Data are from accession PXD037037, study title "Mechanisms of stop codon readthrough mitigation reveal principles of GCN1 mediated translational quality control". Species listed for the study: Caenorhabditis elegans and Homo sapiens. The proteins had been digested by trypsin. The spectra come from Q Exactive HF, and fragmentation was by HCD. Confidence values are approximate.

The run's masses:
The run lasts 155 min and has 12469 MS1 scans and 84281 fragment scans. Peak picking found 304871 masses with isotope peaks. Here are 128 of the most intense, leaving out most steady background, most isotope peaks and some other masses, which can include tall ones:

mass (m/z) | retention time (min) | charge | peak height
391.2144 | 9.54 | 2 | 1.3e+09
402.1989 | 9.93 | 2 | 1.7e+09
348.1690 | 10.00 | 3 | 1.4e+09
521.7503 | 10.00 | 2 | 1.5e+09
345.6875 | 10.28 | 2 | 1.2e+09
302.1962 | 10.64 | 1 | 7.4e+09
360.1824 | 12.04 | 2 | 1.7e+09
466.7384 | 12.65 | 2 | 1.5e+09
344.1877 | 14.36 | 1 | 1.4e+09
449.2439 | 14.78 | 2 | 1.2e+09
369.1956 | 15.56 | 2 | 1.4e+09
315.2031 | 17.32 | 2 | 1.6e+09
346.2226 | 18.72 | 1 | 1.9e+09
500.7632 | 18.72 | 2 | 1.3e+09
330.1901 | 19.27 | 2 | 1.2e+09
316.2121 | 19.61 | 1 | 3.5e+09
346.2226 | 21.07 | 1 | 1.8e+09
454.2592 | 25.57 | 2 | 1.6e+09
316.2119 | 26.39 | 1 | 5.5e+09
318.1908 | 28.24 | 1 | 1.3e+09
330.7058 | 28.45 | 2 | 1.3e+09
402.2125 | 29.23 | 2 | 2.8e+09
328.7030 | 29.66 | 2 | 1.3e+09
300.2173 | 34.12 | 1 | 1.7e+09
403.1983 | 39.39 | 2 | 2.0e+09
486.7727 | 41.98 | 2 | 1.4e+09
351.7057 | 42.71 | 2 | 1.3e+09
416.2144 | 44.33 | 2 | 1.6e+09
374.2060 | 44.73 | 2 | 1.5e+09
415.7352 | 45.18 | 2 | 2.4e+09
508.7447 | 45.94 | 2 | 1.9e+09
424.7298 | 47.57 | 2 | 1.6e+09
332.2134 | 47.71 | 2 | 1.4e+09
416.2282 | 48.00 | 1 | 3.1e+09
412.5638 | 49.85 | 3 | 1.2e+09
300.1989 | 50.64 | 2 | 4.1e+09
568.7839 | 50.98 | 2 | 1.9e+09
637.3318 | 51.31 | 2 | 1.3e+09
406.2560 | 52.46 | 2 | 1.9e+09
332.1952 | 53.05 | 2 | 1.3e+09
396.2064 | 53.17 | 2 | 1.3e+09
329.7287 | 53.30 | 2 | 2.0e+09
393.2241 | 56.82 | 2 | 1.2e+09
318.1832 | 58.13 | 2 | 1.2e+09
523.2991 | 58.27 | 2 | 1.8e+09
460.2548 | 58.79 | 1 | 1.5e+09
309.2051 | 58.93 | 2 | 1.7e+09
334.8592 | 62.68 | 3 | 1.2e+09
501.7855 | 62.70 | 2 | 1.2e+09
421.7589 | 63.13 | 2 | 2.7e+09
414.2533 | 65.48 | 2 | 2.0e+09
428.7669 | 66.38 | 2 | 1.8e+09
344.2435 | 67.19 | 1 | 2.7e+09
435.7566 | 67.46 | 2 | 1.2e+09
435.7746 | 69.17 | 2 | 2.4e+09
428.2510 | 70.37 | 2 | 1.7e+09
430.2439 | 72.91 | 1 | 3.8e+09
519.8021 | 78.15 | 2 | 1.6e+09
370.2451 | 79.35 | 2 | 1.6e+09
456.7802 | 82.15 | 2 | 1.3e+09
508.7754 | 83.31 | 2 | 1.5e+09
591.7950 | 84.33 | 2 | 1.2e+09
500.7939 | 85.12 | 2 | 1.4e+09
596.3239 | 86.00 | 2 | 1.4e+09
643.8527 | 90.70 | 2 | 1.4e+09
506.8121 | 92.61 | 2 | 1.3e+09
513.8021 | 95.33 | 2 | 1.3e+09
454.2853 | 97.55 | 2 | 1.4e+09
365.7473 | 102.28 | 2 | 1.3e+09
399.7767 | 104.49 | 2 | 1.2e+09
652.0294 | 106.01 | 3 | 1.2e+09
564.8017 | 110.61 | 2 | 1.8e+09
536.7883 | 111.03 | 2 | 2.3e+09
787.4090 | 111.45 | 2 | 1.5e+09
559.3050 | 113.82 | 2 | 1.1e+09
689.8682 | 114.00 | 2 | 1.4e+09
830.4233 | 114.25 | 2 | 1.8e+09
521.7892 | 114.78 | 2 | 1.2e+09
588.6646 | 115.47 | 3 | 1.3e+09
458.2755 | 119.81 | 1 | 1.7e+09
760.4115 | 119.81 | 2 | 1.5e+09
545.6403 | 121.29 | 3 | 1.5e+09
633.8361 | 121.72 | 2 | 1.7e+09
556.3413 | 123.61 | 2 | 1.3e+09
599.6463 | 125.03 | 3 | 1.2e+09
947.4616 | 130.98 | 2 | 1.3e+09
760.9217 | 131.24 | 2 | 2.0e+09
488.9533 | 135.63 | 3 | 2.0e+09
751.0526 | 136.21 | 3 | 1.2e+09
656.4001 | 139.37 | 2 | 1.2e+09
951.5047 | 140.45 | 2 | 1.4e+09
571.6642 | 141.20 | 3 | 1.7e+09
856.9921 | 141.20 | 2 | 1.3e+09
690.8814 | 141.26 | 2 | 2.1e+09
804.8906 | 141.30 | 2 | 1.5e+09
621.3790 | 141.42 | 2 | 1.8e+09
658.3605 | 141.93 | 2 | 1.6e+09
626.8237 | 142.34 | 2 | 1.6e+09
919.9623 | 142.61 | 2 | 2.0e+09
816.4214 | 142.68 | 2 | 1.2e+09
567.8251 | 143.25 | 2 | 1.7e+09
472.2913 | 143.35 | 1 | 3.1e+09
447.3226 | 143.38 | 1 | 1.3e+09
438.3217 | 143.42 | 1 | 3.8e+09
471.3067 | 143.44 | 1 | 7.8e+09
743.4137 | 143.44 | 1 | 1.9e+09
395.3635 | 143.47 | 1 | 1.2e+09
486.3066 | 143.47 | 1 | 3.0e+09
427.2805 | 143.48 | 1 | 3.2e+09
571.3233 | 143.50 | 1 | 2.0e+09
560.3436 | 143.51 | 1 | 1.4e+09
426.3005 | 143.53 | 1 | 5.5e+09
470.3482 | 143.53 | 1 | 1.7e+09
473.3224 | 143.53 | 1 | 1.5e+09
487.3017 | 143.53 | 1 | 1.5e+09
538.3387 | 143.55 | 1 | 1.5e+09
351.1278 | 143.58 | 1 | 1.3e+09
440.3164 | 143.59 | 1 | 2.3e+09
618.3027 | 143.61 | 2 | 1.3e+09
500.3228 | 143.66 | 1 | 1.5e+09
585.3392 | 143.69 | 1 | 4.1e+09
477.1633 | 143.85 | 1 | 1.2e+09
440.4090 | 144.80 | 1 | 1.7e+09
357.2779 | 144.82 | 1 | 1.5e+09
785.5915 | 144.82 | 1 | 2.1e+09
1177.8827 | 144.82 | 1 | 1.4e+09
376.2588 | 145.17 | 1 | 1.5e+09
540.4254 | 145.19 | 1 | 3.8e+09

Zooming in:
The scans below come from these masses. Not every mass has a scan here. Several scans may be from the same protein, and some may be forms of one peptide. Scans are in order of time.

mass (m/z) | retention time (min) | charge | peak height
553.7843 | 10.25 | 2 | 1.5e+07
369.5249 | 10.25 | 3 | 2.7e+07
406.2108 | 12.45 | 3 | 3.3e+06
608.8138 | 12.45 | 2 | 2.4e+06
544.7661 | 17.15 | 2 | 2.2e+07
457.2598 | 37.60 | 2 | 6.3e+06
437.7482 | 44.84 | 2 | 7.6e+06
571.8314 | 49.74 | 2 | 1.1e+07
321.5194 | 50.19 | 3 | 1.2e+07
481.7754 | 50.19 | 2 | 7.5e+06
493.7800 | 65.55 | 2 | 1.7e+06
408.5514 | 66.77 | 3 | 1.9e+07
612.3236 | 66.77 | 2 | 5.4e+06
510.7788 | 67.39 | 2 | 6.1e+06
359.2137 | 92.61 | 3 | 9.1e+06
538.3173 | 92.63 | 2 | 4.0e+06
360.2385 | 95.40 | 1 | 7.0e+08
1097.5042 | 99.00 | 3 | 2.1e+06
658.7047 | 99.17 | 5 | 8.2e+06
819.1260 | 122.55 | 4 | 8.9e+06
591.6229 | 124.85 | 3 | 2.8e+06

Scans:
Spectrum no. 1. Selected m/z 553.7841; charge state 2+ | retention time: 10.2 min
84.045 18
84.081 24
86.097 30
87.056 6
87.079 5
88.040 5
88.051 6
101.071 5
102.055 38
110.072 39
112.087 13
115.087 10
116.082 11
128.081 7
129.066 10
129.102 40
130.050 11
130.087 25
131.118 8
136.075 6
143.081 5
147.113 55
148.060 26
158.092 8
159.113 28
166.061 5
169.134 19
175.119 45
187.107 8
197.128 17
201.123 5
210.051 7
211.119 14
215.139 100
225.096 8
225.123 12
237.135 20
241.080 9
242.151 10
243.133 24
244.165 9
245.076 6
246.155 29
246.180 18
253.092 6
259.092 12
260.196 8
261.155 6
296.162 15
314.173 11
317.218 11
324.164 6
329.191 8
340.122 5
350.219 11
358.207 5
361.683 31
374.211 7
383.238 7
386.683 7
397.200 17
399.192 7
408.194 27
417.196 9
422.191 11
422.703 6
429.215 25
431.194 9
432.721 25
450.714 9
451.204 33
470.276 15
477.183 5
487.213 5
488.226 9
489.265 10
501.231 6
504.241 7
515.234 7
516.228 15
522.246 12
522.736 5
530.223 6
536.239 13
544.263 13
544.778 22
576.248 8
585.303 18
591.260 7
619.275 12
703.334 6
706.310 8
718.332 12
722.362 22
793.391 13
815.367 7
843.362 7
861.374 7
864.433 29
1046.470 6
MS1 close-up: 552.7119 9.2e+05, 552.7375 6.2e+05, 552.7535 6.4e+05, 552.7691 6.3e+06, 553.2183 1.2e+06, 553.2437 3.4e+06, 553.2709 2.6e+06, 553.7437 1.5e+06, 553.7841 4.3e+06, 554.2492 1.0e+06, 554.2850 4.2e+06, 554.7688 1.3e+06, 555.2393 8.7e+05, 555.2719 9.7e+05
Fragment ions:
y_1 +K: 147.113
y_2 +V: 246.180
y_3 +H: 383.238
y_4 +S: 470.276
y_5 +D: 585.303
y_6 +H: 722.362
y_6++: 361.683
y_7 +A: 793.391
y_7++: 397.200
y_8 +A: 864.433
y_8++: 432.721
y_9++ +I: 489.265
b_2 +EI: 243.133
b_3 +A: 314.173
b_8: 861.374
b_8++: 431.194
y_1-H2O: 129.102
y_1-NH3: 130.087
b_2-H2O: 225.123
b_3-H2O: 296.162
b_6-H2O: 619.275
b_7-H2O: 706.310
b_8-H2O: 843.362
b_8-H2O++: 422.191
a_1: 102.055
a_2: 215.139
precursor-H2O++: 544.778
int(AA-CO): 115.087
int(AA): 143.081
int(SH): 225.096
int(HV): 237.135
int(HD): 253.092
int(SHV): 324.164
int(HDSH): 477.183
imm(E-H2O): 84.045
imm(K-NH3): 84.081
imm(L/I): 86.097
imm(D): 88.040
imm(H): 110.072
Best hit: EIAAHDSHVK, 99%
From: Eukaryotic translation initiation factor 3 subunit A (egl-45, P34339)

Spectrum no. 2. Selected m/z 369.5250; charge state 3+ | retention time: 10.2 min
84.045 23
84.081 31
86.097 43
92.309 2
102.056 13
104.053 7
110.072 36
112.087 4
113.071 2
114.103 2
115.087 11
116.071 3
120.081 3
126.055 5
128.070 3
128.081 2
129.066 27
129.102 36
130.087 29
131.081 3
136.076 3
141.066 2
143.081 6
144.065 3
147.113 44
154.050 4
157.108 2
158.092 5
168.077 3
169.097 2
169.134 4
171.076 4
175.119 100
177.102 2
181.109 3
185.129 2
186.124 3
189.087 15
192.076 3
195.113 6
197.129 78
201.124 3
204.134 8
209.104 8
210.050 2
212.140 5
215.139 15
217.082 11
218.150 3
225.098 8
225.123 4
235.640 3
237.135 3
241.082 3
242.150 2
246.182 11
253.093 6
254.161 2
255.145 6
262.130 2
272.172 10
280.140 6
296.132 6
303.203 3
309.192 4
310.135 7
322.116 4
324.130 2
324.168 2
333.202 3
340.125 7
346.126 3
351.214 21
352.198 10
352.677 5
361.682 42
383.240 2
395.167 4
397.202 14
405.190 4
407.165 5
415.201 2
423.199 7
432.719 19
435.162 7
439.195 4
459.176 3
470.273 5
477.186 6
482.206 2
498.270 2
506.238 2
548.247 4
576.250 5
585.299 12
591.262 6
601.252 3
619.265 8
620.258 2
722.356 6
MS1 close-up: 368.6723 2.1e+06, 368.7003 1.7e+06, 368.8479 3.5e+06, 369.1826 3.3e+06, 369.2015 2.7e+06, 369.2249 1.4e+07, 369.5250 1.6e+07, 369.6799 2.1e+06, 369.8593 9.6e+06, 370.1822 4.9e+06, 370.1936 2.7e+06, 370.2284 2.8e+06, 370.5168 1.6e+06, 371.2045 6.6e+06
The same neutral mass as scan 1, in a different charge state and at about the same time. Recurring here: that scan's y_2, y_3, y_4, y_5, y_6, y_6++, y_7++ and y_8++.
Fragment ions:
y_1 +K: 147.113
y_2 +V: 246.182
y_3 +H: 383.240
y_4 +S: 470.273
y_4++: 235.640
y_5 +D: 585.299
y_6 +H: 722.356
y_6++: 361.682
y_7++ +A: 397.202
y_8++ +A: 432.719
y_1-H2O: 129.102
y_1-NH3: 130.087
y_6-H2O++: 352.677
b_2-H2O: 225.123
a_1: 102.056
a_2: 215.139
int(AAH): 280.140
int(HDS-H2O): 322.116
int(AHD): 324.130
int(SHV): 324.168
int(HDS): 340.125
int(AAHD): 395.167
int(DSHV): 439.195
int(HDSH): 477.186
imm(E-H2O): 84.045
imm(K-NH3): 84.081
imm(L/I): 86.097
imm(H): 110.072
Best hit: EIAAHDSHVK, 99%
From: Eukaryotic translation initiation factor 3 subunit A (egl-45, P34339)

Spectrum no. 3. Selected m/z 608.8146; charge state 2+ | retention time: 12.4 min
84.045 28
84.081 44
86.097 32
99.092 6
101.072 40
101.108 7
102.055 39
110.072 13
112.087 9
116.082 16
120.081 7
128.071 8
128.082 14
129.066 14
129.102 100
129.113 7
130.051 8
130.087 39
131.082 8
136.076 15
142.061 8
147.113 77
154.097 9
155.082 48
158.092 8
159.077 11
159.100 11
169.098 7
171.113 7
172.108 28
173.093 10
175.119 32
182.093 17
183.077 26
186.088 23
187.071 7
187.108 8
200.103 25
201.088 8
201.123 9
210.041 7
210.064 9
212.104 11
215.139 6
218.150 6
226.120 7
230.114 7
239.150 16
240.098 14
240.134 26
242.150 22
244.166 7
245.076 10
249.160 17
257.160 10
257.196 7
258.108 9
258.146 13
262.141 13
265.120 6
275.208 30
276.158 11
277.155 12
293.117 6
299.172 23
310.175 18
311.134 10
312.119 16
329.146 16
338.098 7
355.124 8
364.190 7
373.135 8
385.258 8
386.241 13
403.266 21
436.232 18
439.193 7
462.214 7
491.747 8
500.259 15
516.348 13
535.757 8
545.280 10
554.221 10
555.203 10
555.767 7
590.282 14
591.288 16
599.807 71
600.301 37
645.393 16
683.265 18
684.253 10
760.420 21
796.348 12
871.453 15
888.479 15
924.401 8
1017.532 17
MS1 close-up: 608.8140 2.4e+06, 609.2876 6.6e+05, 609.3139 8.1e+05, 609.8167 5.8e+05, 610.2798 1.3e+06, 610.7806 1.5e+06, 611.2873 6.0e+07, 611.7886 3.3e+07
Fragment ions:
y_1 +K: 147.113
y_2 +K: 275.208
y_3 +Q: 403.266
y_4 +I: 516.348
y_5 +E: 645.393
y_6 +D: 760.420
y_7 +Q: 888.479
b_2 +QA: 200.103
b_3 +E: 329.146
b_9++: 535.757
y_1-H2O: 129.102
y_1-NH3: 130.087
y_2-H2O: 257.196
y_3-H2O: 385.258
y_3-NH3: 386.241
y_7-NH3: 871.453
y_7-NH3++: 436.232
y_8-H2O++: 500.259
b_2-H2O: 182.093
b_2-NH3: 183.077
b_3-H2O: 311.134
b_3-NH3: 312.119
b_4-H2O: 439.193
b_5-H2O: 554.221
b_5-NH3: 555.203
b_6-H2O: 683.265
b_6-NH3: 684.253
b_7-H2O: 796.348
b_8-H2O: 924.401
a_1: 101.072
a_2: 172.108
precursor-H2O++: 599.807
precursor-NH3++: 600.301
int(AE-CO): 173.093
int(AE): 201.088
int(EQ-CO): 230.114
int(EQ-H2O): 240.098
int(IQ): 242.150
int(DE): 245.076
int(QK): 257.160
int(EQ): 258.108
int(EQD-H2O): 355.124
int(EQD): 373.135
imm(E-H2O): 84.045
imm(K-NH3): 84.081
imm(L/I): 86.097
imm(K): 101.108
imm(E): 102.055
Best hit: QAEQDEIQKK, 99%
From: Eukaryotic translation initiation factor 3 subunit A (egl-45, P34339)

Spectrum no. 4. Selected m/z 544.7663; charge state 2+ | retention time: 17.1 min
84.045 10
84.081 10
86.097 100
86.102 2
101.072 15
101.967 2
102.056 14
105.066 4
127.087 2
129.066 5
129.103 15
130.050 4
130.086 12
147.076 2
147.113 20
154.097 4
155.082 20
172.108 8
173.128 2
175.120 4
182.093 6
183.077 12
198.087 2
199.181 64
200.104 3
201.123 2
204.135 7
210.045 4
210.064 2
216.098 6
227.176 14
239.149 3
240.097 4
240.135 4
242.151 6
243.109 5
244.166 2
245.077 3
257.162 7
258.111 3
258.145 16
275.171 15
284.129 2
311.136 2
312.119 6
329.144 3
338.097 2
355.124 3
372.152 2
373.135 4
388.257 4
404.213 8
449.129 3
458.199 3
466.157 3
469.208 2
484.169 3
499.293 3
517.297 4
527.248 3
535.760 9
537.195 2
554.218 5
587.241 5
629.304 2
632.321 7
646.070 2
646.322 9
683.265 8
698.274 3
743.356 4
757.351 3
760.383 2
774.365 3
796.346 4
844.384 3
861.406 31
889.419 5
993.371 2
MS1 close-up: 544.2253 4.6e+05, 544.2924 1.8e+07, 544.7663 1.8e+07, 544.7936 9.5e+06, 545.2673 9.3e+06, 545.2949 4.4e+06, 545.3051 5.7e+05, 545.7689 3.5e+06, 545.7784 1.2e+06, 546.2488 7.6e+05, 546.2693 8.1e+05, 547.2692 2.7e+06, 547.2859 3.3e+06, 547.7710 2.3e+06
Relative to scan 3, this peptide measures about 128.10 Da lighter. The peaks in common include that scan's b_2, b_3 and y_1. Moved by the same mass: that scan's y_3 to 275.171 (y_2 here), y_4 to 388.257 (y_3 here), y_5 to 517.297 (y_4 here), y_6 to 632.321 (y_5 here), y_7 to 760.383 (y_6 here).
Fragment ions:
y_1 +K: 147.113
y_2 +Q: 275.171
y_3 +I: 388.257
y_4 +E: 517.297
y_5 +D: 632.321
y_6 +Q: 760.383
y_7 +E: 889.419
b_2 +QA: 200.104
b_3 +E: 329.144
y_1-H2O: 129.103
y_1-NH3: 130.086
y_2-H2O: 257.162
y_2-NH3: 258.145
y_4-H2O: 499.293
y_6-NH3: 743.356
b_2-H2O: 182.093
b_2-NH3: 183.077
b_3-H2O: 311.136
b_3-NH3: 312.119
b_5-H2O: 554.218
b_6-H2O: 683.265
b_7-H2O: 796.346
a_1: 101.072
a_2: 172.108
precursor-H2O++: 535.760
int(EQ-H2O): 240.097
int(IQ): 242.151
int(DE): 245.077
int(EQ): 258.111
int(EQD-H2O): 355.124
int(EQD): 373.135
imm(E-H2O): 84.045
imm(K-NH3): 84.081
imm(L/I): 86.097
imm(E): 102.056
Best hit: QAEQDEIQK, 99%
From: Eukaryotic translation initiation factor 3 subunit A (egl-45, P34339)

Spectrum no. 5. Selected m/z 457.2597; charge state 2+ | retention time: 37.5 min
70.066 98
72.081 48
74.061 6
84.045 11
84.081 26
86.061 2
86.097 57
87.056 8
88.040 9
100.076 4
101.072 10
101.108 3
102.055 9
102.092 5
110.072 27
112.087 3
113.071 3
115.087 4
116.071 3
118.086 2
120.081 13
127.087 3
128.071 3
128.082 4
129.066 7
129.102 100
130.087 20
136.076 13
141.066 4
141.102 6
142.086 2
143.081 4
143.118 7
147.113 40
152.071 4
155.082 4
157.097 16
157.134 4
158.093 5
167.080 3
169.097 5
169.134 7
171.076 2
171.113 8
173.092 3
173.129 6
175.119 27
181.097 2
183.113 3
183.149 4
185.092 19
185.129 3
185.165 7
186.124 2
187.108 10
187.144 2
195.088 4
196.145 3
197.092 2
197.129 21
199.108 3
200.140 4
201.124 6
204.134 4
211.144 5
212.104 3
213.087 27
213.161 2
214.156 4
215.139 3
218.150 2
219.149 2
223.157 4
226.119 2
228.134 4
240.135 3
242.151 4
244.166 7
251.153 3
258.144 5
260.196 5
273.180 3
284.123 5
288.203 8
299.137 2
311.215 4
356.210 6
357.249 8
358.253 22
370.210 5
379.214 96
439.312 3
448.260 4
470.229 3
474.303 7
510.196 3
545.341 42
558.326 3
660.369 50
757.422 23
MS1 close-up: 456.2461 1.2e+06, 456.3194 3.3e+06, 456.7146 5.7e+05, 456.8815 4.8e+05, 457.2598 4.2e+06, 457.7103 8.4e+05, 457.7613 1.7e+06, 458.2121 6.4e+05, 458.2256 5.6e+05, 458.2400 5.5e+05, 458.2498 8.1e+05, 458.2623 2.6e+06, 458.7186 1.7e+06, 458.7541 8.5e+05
Fragment ions:
y_1 +R: 175.119
y_2 +I: 288.203
y_3 +K[+58.0055]: 474.303
y_4 +A: 545.341
y_5 +D: 660.369
y_6 +P: 757.422
y_6++: 379.214
b_2 +GV: 157.097
y_1-NH3: 158.093
a_2: 129.102
int(VP-CO): 169.134
int(PD-CO): 185.092
int(VP): 197.129
int(PD): 213.087
int(AK[+58.0055]): 258.144
int(PDA): 284.123
int(PDAK[+58.0055]): 470.229
imm(P): 70.066
imm(V): 72.081
imm(L/I): 86.097
imm(D): 88.040
imm(R-NH3): 112.087
Best hit: GVPDAK[+58.0055]IR, 75%
From: Large ribosomal subunit protein uL16 (rpl-10L, Q09533) (or a close relative), if the peptide is right

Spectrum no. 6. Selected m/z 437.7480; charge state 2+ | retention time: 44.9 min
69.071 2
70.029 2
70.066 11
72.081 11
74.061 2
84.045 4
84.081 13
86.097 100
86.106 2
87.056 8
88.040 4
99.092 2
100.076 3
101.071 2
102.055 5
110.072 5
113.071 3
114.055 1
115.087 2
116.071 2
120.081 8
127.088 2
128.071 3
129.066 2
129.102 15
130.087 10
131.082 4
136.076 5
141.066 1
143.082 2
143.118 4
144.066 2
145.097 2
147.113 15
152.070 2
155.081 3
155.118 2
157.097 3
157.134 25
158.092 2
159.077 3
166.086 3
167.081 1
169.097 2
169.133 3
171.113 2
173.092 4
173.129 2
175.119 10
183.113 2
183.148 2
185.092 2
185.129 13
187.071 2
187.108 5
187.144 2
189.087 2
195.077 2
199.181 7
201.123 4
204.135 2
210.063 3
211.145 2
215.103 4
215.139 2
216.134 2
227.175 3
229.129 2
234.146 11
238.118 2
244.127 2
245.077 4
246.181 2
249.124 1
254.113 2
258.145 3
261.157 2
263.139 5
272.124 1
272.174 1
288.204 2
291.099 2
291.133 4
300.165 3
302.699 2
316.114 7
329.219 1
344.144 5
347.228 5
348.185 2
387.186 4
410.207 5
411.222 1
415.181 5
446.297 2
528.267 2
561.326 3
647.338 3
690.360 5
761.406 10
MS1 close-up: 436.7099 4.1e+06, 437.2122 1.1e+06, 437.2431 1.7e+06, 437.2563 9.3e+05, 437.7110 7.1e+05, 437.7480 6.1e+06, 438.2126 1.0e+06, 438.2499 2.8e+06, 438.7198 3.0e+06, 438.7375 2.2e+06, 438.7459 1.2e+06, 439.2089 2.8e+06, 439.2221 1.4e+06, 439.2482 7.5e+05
Fragment ions:
y_1 +K: 147.113
y_2 +S: 234.146
y_3 +I: 347.228
y_4 +V: 446.297
y_5 +D: 561.326
y_6 +E: 690.360
y_7 +A: 761.406
b_2 +IA: 185.129
b_5 +EDV: 528.267
y_1-H2O: 129.102
y_1-NH3: 130.087
y_2-H2O: 216.134
y_3-H2O: 329.219
y_4-NH3++: 215.139
a_2: 157.134
int(IS-CO): 173.129
int(IS-H2O): 183.113
int(DV-CO): 187.108
int(IS): 201.123
int(DV): 215.103
int(ED): 245.077
int(AED): 316.114
int(EDV): 344.144
int(AEDV): 415.181
imm(V): 72.081
imm(E-H2O): 84.045
imm(K-NH3): 84.081
imm(L/I): 86.097
imm(D): 88.040
imm(E): 102.055
Best hit: IAEDVISK, 99%
From: TOG domain-containing protein (gcn-1, B3CJ34)

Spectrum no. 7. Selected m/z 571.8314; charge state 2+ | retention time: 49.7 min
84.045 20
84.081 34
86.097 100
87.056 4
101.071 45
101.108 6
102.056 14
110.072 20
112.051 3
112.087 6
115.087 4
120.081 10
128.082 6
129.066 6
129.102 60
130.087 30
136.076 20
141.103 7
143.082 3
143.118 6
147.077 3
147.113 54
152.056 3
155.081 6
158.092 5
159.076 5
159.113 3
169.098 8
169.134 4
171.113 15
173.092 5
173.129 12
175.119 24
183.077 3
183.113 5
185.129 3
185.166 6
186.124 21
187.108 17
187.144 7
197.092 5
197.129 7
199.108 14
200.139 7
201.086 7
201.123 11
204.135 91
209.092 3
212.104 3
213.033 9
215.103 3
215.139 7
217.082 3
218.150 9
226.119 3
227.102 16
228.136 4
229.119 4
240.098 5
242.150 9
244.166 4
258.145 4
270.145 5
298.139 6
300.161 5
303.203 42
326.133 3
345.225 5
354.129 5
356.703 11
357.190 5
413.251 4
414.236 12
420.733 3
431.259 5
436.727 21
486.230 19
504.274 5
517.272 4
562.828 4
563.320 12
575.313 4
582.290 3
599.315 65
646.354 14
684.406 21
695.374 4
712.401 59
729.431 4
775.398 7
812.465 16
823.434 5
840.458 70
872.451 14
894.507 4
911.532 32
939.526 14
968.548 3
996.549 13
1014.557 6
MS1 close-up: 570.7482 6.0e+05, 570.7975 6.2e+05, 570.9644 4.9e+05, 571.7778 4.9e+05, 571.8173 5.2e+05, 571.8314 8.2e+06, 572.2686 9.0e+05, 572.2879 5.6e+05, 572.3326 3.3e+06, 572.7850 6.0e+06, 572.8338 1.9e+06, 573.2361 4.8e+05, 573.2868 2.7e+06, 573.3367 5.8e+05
Fragment ions:
y_1 +K: 147.113
y_2 +G: 204.135
y_3 +V: 303.203
y_4 +Q: 431.259
b_3 +RAE: 357.190
b_4 +E: 486.230
b_5 +L: 599.315
b_5++: 300.161
b_6 +I: 712.401
b_6++: 356.703
b_7 +Q: 840.458
b_7++: 420.733
b_8 +V: 939.526
b_9 +G: 996.549
y_1-H2O: 129.102
y_1-NH3: 130.087
y_2-H2O: 186.124
y_2-NH3: 187.108
y_4-H2O: 413.251
y_4-NH3: 414.236
y_9-H2O: 968.548
b_5-NH3: 582.290
b_6-NH3: 695.374
b_7-NH3: 823.434
a_6: 684.406
a_7: 812.465
a_8: 911.532
precursor-H2O++: 562.828
precursor-NH3++: 563.320
int(AE-CO): 173.092
int(AE-H2O): 183.077
int(QV-CO): 200.139
int(AE): 201.086
int(QV): 228.136
int(IQ): 242.150
imm(E-H2O): 84.045
imm(K-NH3): 84.081
imm(L/I): 86.097
imm(Q): 101.071
imm(K): 101.108
imm(E): 102.056
imm(R-NH3): 112.087
Best hit: RAEELIQVGK, 99%
From: Eukaryotic translation initiation factor 3 subunit A (egl-45, P34339)
Likely interfering peptide: IGVPEAAGQTAK, charge 2, m/z 571.32; its peaks: b_2 171.113, y_2 218.150, y_5 504.274, y_6 575.313, y_7 646.354, y_8 775.398, y_9 872.451

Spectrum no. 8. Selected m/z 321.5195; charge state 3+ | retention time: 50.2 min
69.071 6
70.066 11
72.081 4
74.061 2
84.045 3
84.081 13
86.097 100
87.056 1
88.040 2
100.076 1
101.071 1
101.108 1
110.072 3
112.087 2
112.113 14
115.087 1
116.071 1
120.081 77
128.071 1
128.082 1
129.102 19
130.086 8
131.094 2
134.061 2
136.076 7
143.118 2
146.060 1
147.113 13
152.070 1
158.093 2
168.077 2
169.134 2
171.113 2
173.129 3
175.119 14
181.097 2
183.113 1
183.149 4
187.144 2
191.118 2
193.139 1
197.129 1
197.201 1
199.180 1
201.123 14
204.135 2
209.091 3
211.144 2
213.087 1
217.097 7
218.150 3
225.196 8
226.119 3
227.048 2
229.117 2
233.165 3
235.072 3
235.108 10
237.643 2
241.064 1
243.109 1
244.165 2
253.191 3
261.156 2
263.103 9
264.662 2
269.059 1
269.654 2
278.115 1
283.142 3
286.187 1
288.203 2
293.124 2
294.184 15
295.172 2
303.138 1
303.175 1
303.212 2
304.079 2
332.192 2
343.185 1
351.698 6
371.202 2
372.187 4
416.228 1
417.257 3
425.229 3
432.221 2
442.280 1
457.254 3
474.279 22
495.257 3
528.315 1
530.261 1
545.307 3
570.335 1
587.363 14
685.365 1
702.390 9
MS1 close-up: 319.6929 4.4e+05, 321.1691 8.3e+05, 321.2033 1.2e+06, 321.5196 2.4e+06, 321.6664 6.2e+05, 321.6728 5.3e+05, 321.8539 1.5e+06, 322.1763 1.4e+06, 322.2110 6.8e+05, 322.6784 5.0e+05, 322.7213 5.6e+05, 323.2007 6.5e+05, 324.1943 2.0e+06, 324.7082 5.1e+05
Fragment ions:
y_1 +R: 175.119
y_2 +K: 303.212
y_3 +N: 417.257
y_4 +G: 474.279
y_4++: 237.643
y_5 +L: 587.363
y_5++: 294.184
y_6 +D: 702.390
y_6++: 351.698
y_7++ +F: 425.229
y_1-NH3: 158.093
y_2-NH3: 286.187
y_4-NH3: 457.254
y_5-NH3: 570.335
y_6-NH3: 685.365
y_6-NH3++: 343.185
y_7-H2O++: 416.228
a_2: 233.165
int(LG-CO): 143.118
int(LG): 171.113
int(DL-CO): 201.123
int(DL): 229.117
int(FD-CO): 235.108
int(FD): 263.103
imm(K-NH3): 84.081
imm(L/I): 86.097
imm(N): 87.056
imm(D): 88.040
imm(K): 101.108
imm(R-NH3): 112.087
imm(F): 120.081
Best hit: IFDLGNKR, 99%
From: Large ribosomal subunit protein uL16 (rpl-10L, Q09533)

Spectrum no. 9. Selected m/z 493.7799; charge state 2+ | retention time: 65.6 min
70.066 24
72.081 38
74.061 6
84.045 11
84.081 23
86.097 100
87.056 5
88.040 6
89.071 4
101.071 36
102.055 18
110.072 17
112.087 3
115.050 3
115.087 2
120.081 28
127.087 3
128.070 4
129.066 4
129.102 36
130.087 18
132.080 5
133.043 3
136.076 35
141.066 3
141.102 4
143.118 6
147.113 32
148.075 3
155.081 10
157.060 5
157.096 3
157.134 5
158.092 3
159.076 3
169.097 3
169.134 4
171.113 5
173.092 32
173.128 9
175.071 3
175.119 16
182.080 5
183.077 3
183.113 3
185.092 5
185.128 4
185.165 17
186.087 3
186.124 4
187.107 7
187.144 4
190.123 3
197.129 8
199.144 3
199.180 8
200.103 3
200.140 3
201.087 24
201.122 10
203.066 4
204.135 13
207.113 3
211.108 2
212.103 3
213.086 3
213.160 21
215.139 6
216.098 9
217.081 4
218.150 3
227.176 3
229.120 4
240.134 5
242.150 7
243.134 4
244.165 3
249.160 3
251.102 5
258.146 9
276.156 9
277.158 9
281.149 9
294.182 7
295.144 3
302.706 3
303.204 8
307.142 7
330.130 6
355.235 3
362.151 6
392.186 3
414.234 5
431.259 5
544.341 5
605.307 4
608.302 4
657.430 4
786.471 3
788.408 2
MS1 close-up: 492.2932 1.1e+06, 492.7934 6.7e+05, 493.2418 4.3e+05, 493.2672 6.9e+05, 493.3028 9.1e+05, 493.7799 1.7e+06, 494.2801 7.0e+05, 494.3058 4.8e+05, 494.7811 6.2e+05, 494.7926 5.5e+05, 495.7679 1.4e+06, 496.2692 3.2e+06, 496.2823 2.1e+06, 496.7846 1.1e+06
Compared with scan 7, the neutral mass is about 156.10 Da lighter. The peaks in common include that scan's y_1, y_2, y_3 and y_4. Shifted by that mass: that scan's b_3 to 201.087 (b_2 here), b_4 to 330.130 (b_3 here).
Fragment ions:
y_1 +K: 147.113
y_2 +G: 204.135
y_3 +V: 303.204
y_4 +Q: 431.259
y_5 +I: 544.341
y_6 +L: 657.430
y_7 +E: 786.471
b_2 +AE: 201.087
b_3 +E: 330.130
y_1-H2O: 129.102
y_1-NH3: 130.087
y_2-H2O: 186.124
y_2-NH3: 187.107
y_4-NH3: 414.234
b_2-H2O: 183.077
a_2: 173.092
int(LIQ): 355.235
imm(V): 72.081
imm(E-H2O): 84.045
imm(K-NH3): 84.081
imm(L/I): 86.097
imm(Q): 101.071
imm(E): 102.055
Best hit: AEELIQVGK, 99%
From: Eukaryotic translation initiation factor 3 subunit A (egl-45, P34339)

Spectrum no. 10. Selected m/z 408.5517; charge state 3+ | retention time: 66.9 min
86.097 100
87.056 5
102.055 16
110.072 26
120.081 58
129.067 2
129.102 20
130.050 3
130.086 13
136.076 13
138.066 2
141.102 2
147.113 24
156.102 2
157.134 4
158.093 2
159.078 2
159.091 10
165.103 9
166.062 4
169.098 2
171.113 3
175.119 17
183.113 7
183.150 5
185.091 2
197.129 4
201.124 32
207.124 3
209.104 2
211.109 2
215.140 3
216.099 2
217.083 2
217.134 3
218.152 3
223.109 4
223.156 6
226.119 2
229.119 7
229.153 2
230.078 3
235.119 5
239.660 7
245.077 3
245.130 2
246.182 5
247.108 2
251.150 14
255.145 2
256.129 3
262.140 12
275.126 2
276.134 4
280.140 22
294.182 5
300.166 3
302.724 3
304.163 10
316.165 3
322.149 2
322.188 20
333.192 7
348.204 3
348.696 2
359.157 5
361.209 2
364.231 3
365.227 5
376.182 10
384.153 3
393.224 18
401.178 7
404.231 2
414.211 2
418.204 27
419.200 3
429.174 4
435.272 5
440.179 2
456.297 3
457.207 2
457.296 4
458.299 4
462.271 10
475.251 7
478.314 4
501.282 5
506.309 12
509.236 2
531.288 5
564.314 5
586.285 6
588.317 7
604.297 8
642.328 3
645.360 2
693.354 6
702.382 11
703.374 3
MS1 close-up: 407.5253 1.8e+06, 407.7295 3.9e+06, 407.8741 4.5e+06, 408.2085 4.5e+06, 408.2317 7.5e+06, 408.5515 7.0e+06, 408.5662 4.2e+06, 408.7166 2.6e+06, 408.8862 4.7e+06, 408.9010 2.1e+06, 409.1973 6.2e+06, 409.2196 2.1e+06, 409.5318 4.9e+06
Fragment ions:
y_1 +R: 175.119
y_2 +E: 304.163
y_3 +N: 418.204
y_4 +L: 531.288
b_3 +ALH: 322.188
b_4 +L: 435.272
b_5 +E: 564.314
b_6 +E: 693.354
y_1-NH3: 158.093
y_3-NH3: 401.178
a_2: 157.134
int(HLEE): 509.236
imm(L/I): 86.097
imm(N): 87.056
imm(E): 102.055
imm(H): 110.072
Best hit: ALHLEELNER, 99%
From: Eukaryotic translation initiation factor 3 subunit A (egl-45, P34339)

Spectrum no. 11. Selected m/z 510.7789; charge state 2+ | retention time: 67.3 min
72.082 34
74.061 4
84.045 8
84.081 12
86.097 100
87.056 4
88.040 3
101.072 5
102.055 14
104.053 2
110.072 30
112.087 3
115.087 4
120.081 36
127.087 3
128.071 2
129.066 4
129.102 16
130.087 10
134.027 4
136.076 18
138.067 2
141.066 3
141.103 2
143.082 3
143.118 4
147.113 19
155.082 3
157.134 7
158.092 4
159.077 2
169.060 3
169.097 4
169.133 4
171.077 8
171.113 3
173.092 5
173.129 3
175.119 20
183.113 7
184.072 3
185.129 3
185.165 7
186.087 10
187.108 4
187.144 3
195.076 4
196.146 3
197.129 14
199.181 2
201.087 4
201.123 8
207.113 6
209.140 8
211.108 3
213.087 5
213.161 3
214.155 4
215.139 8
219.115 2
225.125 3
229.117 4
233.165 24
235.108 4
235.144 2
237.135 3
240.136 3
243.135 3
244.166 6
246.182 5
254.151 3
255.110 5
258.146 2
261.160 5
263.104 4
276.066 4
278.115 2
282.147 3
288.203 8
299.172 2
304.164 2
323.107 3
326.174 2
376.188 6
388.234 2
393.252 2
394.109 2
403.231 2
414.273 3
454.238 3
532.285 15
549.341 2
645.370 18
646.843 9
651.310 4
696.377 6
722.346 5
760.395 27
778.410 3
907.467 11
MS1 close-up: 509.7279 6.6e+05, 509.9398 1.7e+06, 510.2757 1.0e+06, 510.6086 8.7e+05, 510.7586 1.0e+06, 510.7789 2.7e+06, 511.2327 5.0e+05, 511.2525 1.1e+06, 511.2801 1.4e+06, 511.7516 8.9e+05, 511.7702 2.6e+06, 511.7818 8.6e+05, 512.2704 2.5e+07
Against scan 8, the neutral mass is about 58.01 Da heavier. Recurring here: that scan's y_1. Moved by the same mass, divided by the ion's charge: scan 8's y_4 to 532.285, y_5 to 645.370, y_6 to 760.395, y_7++ to 454.238.
Fragment ions:
y_1 +R: 175.119
y_4 +GNK[+58.0055]: 532.285
y_5 +L: 645.370
y_6 +D: 760.395
y_7 +F: 907.467
y_7++: 454.238
b_2 +IF: 261.160
b_3 +D: 376.188
y_1-NH3: 158.092
a_2: 233.165
imm(L/I): 86.097
imm(N): 87.056
imm(D): 88.040
imm(R-NH3): 112.087
imm(F): 120.081
Best hit: IFDLGNK[+58.0055]R, 60%
From: Large ribosomal subunit protein uL16 (rpl-10L, Q09533), if the peptide is right

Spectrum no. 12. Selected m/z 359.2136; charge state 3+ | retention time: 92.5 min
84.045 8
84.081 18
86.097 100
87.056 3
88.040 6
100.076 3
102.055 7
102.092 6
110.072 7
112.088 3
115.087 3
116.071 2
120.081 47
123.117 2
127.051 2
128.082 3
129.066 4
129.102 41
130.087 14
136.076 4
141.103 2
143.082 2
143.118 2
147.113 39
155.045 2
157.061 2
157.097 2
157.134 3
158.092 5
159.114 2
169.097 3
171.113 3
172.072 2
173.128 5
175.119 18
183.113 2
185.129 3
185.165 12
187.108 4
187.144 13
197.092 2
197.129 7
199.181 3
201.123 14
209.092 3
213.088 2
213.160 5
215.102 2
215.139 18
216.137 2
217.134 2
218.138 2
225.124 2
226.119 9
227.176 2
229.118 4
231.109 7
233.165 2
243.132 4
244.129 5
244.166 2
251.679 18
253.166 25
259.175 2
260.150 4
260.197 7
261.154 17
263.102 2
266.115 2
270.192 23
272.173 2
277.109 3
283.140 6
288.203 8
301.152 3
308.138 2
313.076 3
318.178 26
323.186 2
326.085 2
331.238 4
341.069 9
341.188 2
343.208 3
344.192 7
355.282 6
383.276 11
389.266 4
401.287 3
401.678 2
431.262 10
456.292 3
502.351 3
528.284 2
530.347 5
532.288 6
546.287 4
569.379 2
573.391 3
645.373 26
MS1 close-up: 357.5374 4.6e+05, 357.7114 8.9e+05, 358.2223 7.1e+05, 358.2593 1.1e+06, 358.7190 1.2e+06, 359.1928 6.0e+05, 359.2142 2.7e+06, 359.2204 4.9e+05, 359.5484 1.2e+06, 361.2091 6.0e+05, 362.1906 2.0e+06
Fragment ions:
y_1 +K: 147.113
y_2 +N: 261.154
y_3 +G: 318.178
y_4 +L: 431.262
y_4++: 216.137
y_5 +D: 546.287
b_2 +IR: 270.192
b_3 +I: 383.276
b_4 +F: 530.347
b_5 +D: 645.373
b_5++: 323.186
y_1-H2O: 129.102
y_1-NH3: 130.087
y_2-NH3: 244.129
y_3-NH3: 301.152
y_5-H2O: 528.284
b_2-NH3: 253.166
a_3: 355.282
a_4: 502.351
int(LG-CO): 143.118
int(LG): 171.113
int(GN): 172.072
int(DL-CO): 201.123
int(DL): 229.118
int(FD): 263.102
int(RIFD): 532.288
imm(K-NH3): 84.081
imm(L/I): 86.097
imm(N): 87.056
imm(D): 88.040
imm(R-NH3): 112.088
imm(F): 120.081
Best hit: IRIFDLGNK, 99%
From: Large ribosomal subunit protein uL16 (rpl-10L, Q09533)

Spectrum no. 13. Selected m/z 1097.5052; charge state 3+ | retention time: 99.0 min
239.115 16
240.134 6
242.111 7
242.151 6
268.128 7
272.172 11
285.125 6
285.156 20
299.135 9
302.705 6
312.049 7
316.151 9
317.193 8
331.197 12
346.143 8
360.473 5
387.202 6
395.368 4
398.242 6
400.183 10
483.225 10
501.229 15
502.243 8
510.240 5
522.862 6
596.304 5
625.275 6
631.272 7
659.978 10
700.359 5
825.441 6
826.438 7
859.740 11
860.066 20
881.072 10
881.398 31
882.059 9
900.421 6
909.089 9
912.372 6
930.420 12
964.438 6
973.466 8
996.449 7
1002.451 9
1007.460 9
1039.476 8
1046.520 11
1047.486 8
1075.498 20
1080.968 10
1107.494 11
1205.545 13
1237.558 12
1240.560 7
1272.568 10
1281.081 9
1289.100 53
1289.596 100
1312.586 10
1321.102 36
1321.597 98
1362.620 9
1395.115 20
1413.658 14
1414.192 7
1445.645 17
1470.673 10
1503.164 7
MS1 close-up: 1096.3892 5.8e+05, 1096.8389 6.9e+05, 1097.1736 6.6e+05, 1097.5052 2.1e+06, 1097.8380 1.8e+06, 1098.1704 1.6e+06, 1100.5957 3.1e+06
Fragment ions:
y_3 +AAR: 317.193
y_17++: 973.466
y_19++ +HM: 1107.494
y_22++ +AC[+57.0215]V: 1272.568
y_23++ +P: 1321.102
b_3 +ANV: 285.156
b_4 +D: 400.183
b_5 +T: 501.229
b_10: 1075.498
y_17-H2O++: 964.438
y_23-CH4SO++: 1289.100
y_23-NH3++: 1312.586
b_3-NH3: 268.128
b_5-H2O: 483.225
b_6-NH3: 631.272
a_10: 1047.486
y_23-CH4SO++ iso1: 1289.596
y_23++ iso1: 1321.597
Best hit: ANVDTFPAC[+57.0215]VHMM[+15.9949]SNEREHLSSEALEAAR via the M+2 peak, 40% / ANVDTFPAC[+57.0215]VHMM[+15.9949]SN[+0.9840]EREHLSSEALEAAR via the M+1 peak, 25% / ANVDTFPAC[+57.0215]VHM[+15.9949]MSNEREHLSSEALEAAR via the M+2 peak, 15%
From: Large ribosomal subunit protein uL16 (rpl-10L, Q09533)

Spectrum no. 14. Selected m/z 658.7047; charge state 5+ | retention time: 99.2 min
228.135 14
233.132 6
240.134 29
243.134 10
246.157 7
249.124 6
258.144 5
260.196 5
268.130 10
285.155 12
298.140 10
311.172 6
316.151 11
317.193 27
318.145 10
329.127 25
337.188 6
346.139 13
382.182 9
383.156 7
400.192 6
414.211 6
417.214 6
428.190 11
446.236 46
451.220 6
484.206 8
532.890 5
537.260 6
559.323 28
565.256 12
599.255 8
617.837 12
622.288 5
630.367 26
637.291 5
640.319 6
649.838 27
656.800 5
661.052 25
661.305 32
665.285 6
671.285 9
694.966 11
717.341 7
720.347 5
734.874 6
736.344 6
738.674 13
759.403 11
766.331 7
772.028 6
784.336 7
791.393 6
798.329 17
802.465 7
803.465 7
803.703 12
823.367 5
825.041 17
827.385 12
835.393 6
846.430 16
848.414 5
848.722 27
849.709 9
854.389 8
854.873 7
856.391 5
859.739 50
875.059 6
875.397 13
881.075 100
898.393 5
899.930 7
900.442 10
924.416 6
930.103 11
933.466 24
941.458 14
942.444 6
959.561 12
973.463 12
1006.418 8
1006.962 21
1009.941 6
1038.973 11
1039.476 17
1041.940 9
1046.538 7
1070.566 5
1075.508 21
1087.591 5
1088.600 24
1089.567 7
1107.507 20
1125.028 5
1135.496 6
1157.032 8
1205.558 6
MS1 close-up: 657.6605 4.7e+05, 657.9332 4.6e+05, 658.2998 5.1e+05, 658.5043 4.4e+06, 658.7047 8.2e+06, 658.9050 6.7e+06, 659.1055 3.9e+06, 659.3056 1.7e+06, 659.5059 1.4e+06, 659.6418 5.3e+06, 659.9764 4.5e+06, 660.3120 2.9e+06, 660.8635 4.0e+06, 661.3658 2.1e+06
Fragment ions:
y_2 +AR: 246.157
y_3 +A: 317.193
y_4 +E: 446.236
y_5 +L: 559.323
y_6 +A: 630.367
y_7 +E: 759.403
y_8 +S: 846.430
y_9 +S: 933.466
y_10 +L: 1046.538
y_13++ +REH: 734.874
y_16++ +SNE: 899.930
y_17++ +M[+15.9949]: 973.463
y_18++ +M: 1038.973
y_19++ +H: 1107.507
y_19+++: 738.674
y_20++ +V: 1157.032
y_21+++ +C[+57.0215]: 825.041
y_22+++ +A: 848.722
y_23+++ +P: 881.075
y_24+++ +F: 930.103
b_3 +ANV: 285.155
b_10: 1075.508
y_17-CH4SO++: 941.458
b_3-NH3: 268.130
b_4-NH3: 383.156
b_5-NH3: 484.206
int(VDT-H2O): 298.140
int(VDT): 316.151
int(PAC[+57.0215]): 329.127
int(NER-H2O): 382.182
int(NER): 400.192
int(TFPA): 417.214
int(PAC[+57.0215]VH): 565.256
y_18++ iso1: 1039.476
Best hit: ANVDTFPAC[+57.0215]VHMM[+15.9949]SNEREHLSSEALEAAR via the M+1 peak, 85% / ANVDTFPAC[+57.0215]VHM[+15.9949]MSNEREHLSSEALEAAR via the M+1 peak, 10%
The site of the modification is ambiguous.
From: Large ribosomal subunit protein uL16 (rpl-10L, Q09533)

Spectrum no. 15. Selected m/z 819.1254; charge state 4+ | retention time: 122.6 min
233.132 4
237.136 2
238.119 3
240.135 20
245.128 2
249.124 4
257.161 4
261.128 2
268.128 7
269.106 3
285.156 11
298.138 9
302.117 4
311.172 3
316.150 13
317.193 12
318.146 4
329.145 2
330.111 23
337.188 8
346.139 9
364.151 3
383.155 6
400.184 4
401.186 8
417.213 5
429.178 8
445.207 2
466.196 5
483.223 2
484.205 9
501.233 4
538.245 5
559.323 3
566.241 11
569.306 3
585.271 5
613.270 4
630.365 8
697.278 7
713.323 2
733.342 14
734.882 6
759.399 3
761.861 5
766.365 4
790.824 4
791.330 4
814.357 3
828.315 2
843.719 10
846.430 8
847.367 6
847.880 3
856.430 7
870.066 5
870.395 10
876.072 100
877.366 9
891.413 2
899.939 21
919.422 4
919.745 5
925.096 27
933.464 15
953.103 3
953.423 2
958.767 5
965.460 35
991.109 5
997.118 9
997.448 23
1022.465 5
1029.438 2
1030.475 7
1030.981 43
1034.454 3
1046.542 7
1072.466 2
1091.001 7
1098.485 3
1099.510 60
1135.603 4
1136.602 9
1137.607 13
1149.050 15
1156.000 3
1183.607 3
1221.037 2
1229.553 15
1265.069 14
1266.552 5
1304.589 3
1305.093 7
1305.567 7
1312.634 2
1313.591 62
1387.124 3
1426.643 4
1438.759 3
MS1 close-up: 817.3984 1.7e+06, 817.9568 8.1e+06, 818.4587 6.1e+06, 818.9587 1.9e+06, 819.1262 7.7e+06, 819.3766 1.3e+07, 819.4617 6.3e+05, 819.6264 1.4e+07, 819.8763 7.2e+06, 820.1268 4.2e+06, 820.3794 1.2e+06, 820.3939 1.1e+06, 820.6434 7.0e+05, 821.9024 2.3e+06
Fragment ions: none made
Best hit: no peptide assigned

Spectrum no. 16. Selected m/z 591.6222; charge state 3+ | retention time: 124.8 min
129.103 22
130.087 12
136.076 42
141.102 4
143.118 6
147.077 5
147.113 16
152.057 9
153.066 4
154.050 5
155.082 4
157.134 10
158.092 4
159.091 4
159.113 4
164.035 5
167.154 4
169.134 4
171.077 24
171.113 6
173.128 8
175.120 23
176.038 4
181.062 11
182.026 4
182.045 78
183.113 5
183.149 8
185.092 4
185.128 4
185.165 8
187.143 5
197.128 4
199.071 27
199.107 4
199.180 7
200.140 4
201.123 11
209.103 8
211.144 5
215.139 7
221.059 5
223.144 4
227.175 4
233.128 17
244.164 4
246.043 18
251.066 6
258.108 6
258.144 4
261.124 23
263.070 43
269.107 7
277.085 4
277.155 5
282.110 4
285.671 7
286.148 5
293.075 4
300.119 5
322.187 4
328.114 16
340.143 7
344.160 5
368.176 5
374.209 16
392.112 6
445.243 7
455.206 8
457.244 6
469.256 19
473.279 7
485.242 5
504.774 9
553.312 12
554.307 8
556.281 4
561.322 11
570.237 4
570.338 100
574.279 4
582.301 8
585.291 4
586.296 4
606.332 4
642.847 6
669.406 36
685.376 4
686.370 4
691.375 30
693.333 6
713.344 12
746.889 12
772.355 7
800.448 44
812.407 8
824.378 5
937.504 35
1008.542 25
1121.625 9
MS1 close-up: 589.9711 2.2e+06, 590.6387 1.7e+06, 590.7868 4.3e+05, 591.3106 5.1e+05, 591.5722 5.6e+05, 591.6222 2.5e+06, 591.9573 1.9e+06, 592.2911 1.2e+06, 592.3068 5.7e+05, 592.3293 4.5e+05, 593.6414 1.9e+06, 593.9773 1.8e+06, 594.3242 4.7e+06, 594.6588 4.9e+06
Fragment ions:
y_1 +R: 175.120
y_4 +GLQ: 473.279
y_5 +P: 570.338
y_5++: 285.671
y_6 +V: 669.406
y_7 +M: 800.448
y_8 +H: 937.504
y_8++: 469.256
y_9 +A: 1008.542
y_9++: 504.774
y_10 +L: 1121.625
y_10++: 561.322
y_11++ +Y: 642.847
y_12++ +P: 691.375
b_2 +DM[+15.9949]: 263.070
b_3 +E: 392.112
y_1-NH3: 158.092
y_2-NH3: 286.148
y_5-NH3: 553.312
y_5-NH3++: 277.155
y_13-H2O++: 746.889
b_2-CH4SO: 199.071
b_3-CH4SO: 328.114
b_7-CH4SO: 772.355
int(GL-CO): 143.118
int(PG): 155.082
int(LA-CO): 157.134
int(VP-CO): 169.134
int(GL): 171.113
int(LA): 185.128
int(VP): 197.128
int(AH): 209.103
int(PY-CO): 233.128
int(PY): 261.124
int(HM): 269.107
int(M[+15.9949]E): 277.085
int(LAH): 322.187
int(AHM): 340.143
int(HMV): 368.176
int(PYL): 374.209
int(PYLA): 445.243
int(PYLAH): 582.301
int(PYLAHM): 713.344
imm(Y): 136.076
Best hit: DM[+15.9949]EPYLAHMVPGLQR, 99%
From: TOG domain-containing protein (gcn-1, B3CJ34)

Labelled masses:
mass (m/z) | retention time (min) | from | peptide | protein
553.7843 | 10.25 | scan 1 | EIAAHDSHVK | egl-45
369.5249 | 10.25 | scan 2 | EIAAHDSHVK | egl-45
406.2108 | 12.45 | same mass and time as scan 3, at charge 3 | QAEQDEIQKK | egl-45
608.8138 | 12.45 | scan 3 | QAEQDEIQKK | egl-45
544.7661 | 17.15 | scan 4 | QAEQDEIQK | egl-45
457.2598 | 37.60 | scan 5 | GVPDAK[+58.0055]IR (uncertain) | rpl-10L (or a close relative), if the peptide is right
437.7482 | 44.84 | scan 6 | IAEDVISK | gcn-1
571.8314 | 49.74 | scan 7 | RAEELIQVGK | egl-45
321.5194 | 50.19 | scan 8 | IFDLGNKR | rpl-10L
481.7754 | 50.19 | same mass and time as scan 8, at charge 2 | IFDLGNKR | rpl-10L
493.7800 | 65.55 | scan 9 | AEELIQVGK | egl-45
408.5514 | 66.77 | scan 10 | ALHLEELNER | egl-45
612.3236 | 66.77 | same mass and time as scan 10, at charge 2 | ALHLEELNER | egl-45
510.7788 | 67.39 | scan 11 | IFDLGNK[+58.0055]R (uncertain) | rpl-10L, if the peptide is right
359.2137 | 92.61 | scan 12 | IRIFDLGNK | rpl-10L
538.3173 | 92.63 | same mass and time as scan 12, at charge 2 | IRIFDLGNK | rpl-10L
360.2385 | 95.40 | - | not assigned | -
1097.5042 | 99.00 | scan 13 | ANVDTFPAC[+57.0215]VHMM[+15.9949]SNEREHLSSEALEAAR via the M+2 peak (modification uncertain) | rpl-10L
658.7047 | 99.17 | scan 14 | ANVDTFPAC[+57.0215]VHMM[+15.9949]SNEREHLSSEALEAAR via the M+1 peak (site uncertain) | rpl-10L
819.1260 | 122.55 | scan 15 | not assigned | -
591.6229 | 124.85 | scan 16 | DM[+15.9949]EPYLAHMVPGLQR | gcn-1

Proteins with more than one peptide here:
- Scans 1, 2, 3, 4, 7, 9 and 10: 6 peptides of Eukaryotic translation initiation factor 3 subunit A (egl-45, P34339). These scans cover residues 15-24, 636-645, 712-721 and 747-756 of its 1076 residues.
- Scans 6 and 16: 2 peptides of TOG domain-containing protein (gcn-1, B3CJ34). These scans cover residues 384-391 and 1619-1633 of its 2634 residues.
- Scans 8, 12, 13 and 14: 3 peptides of Large ribosomal subunit protein uL16 (rpl-10L, Q09533). These scans cover residues 31-69 of its 214 residues. Scans 5 and 11 may belong here too.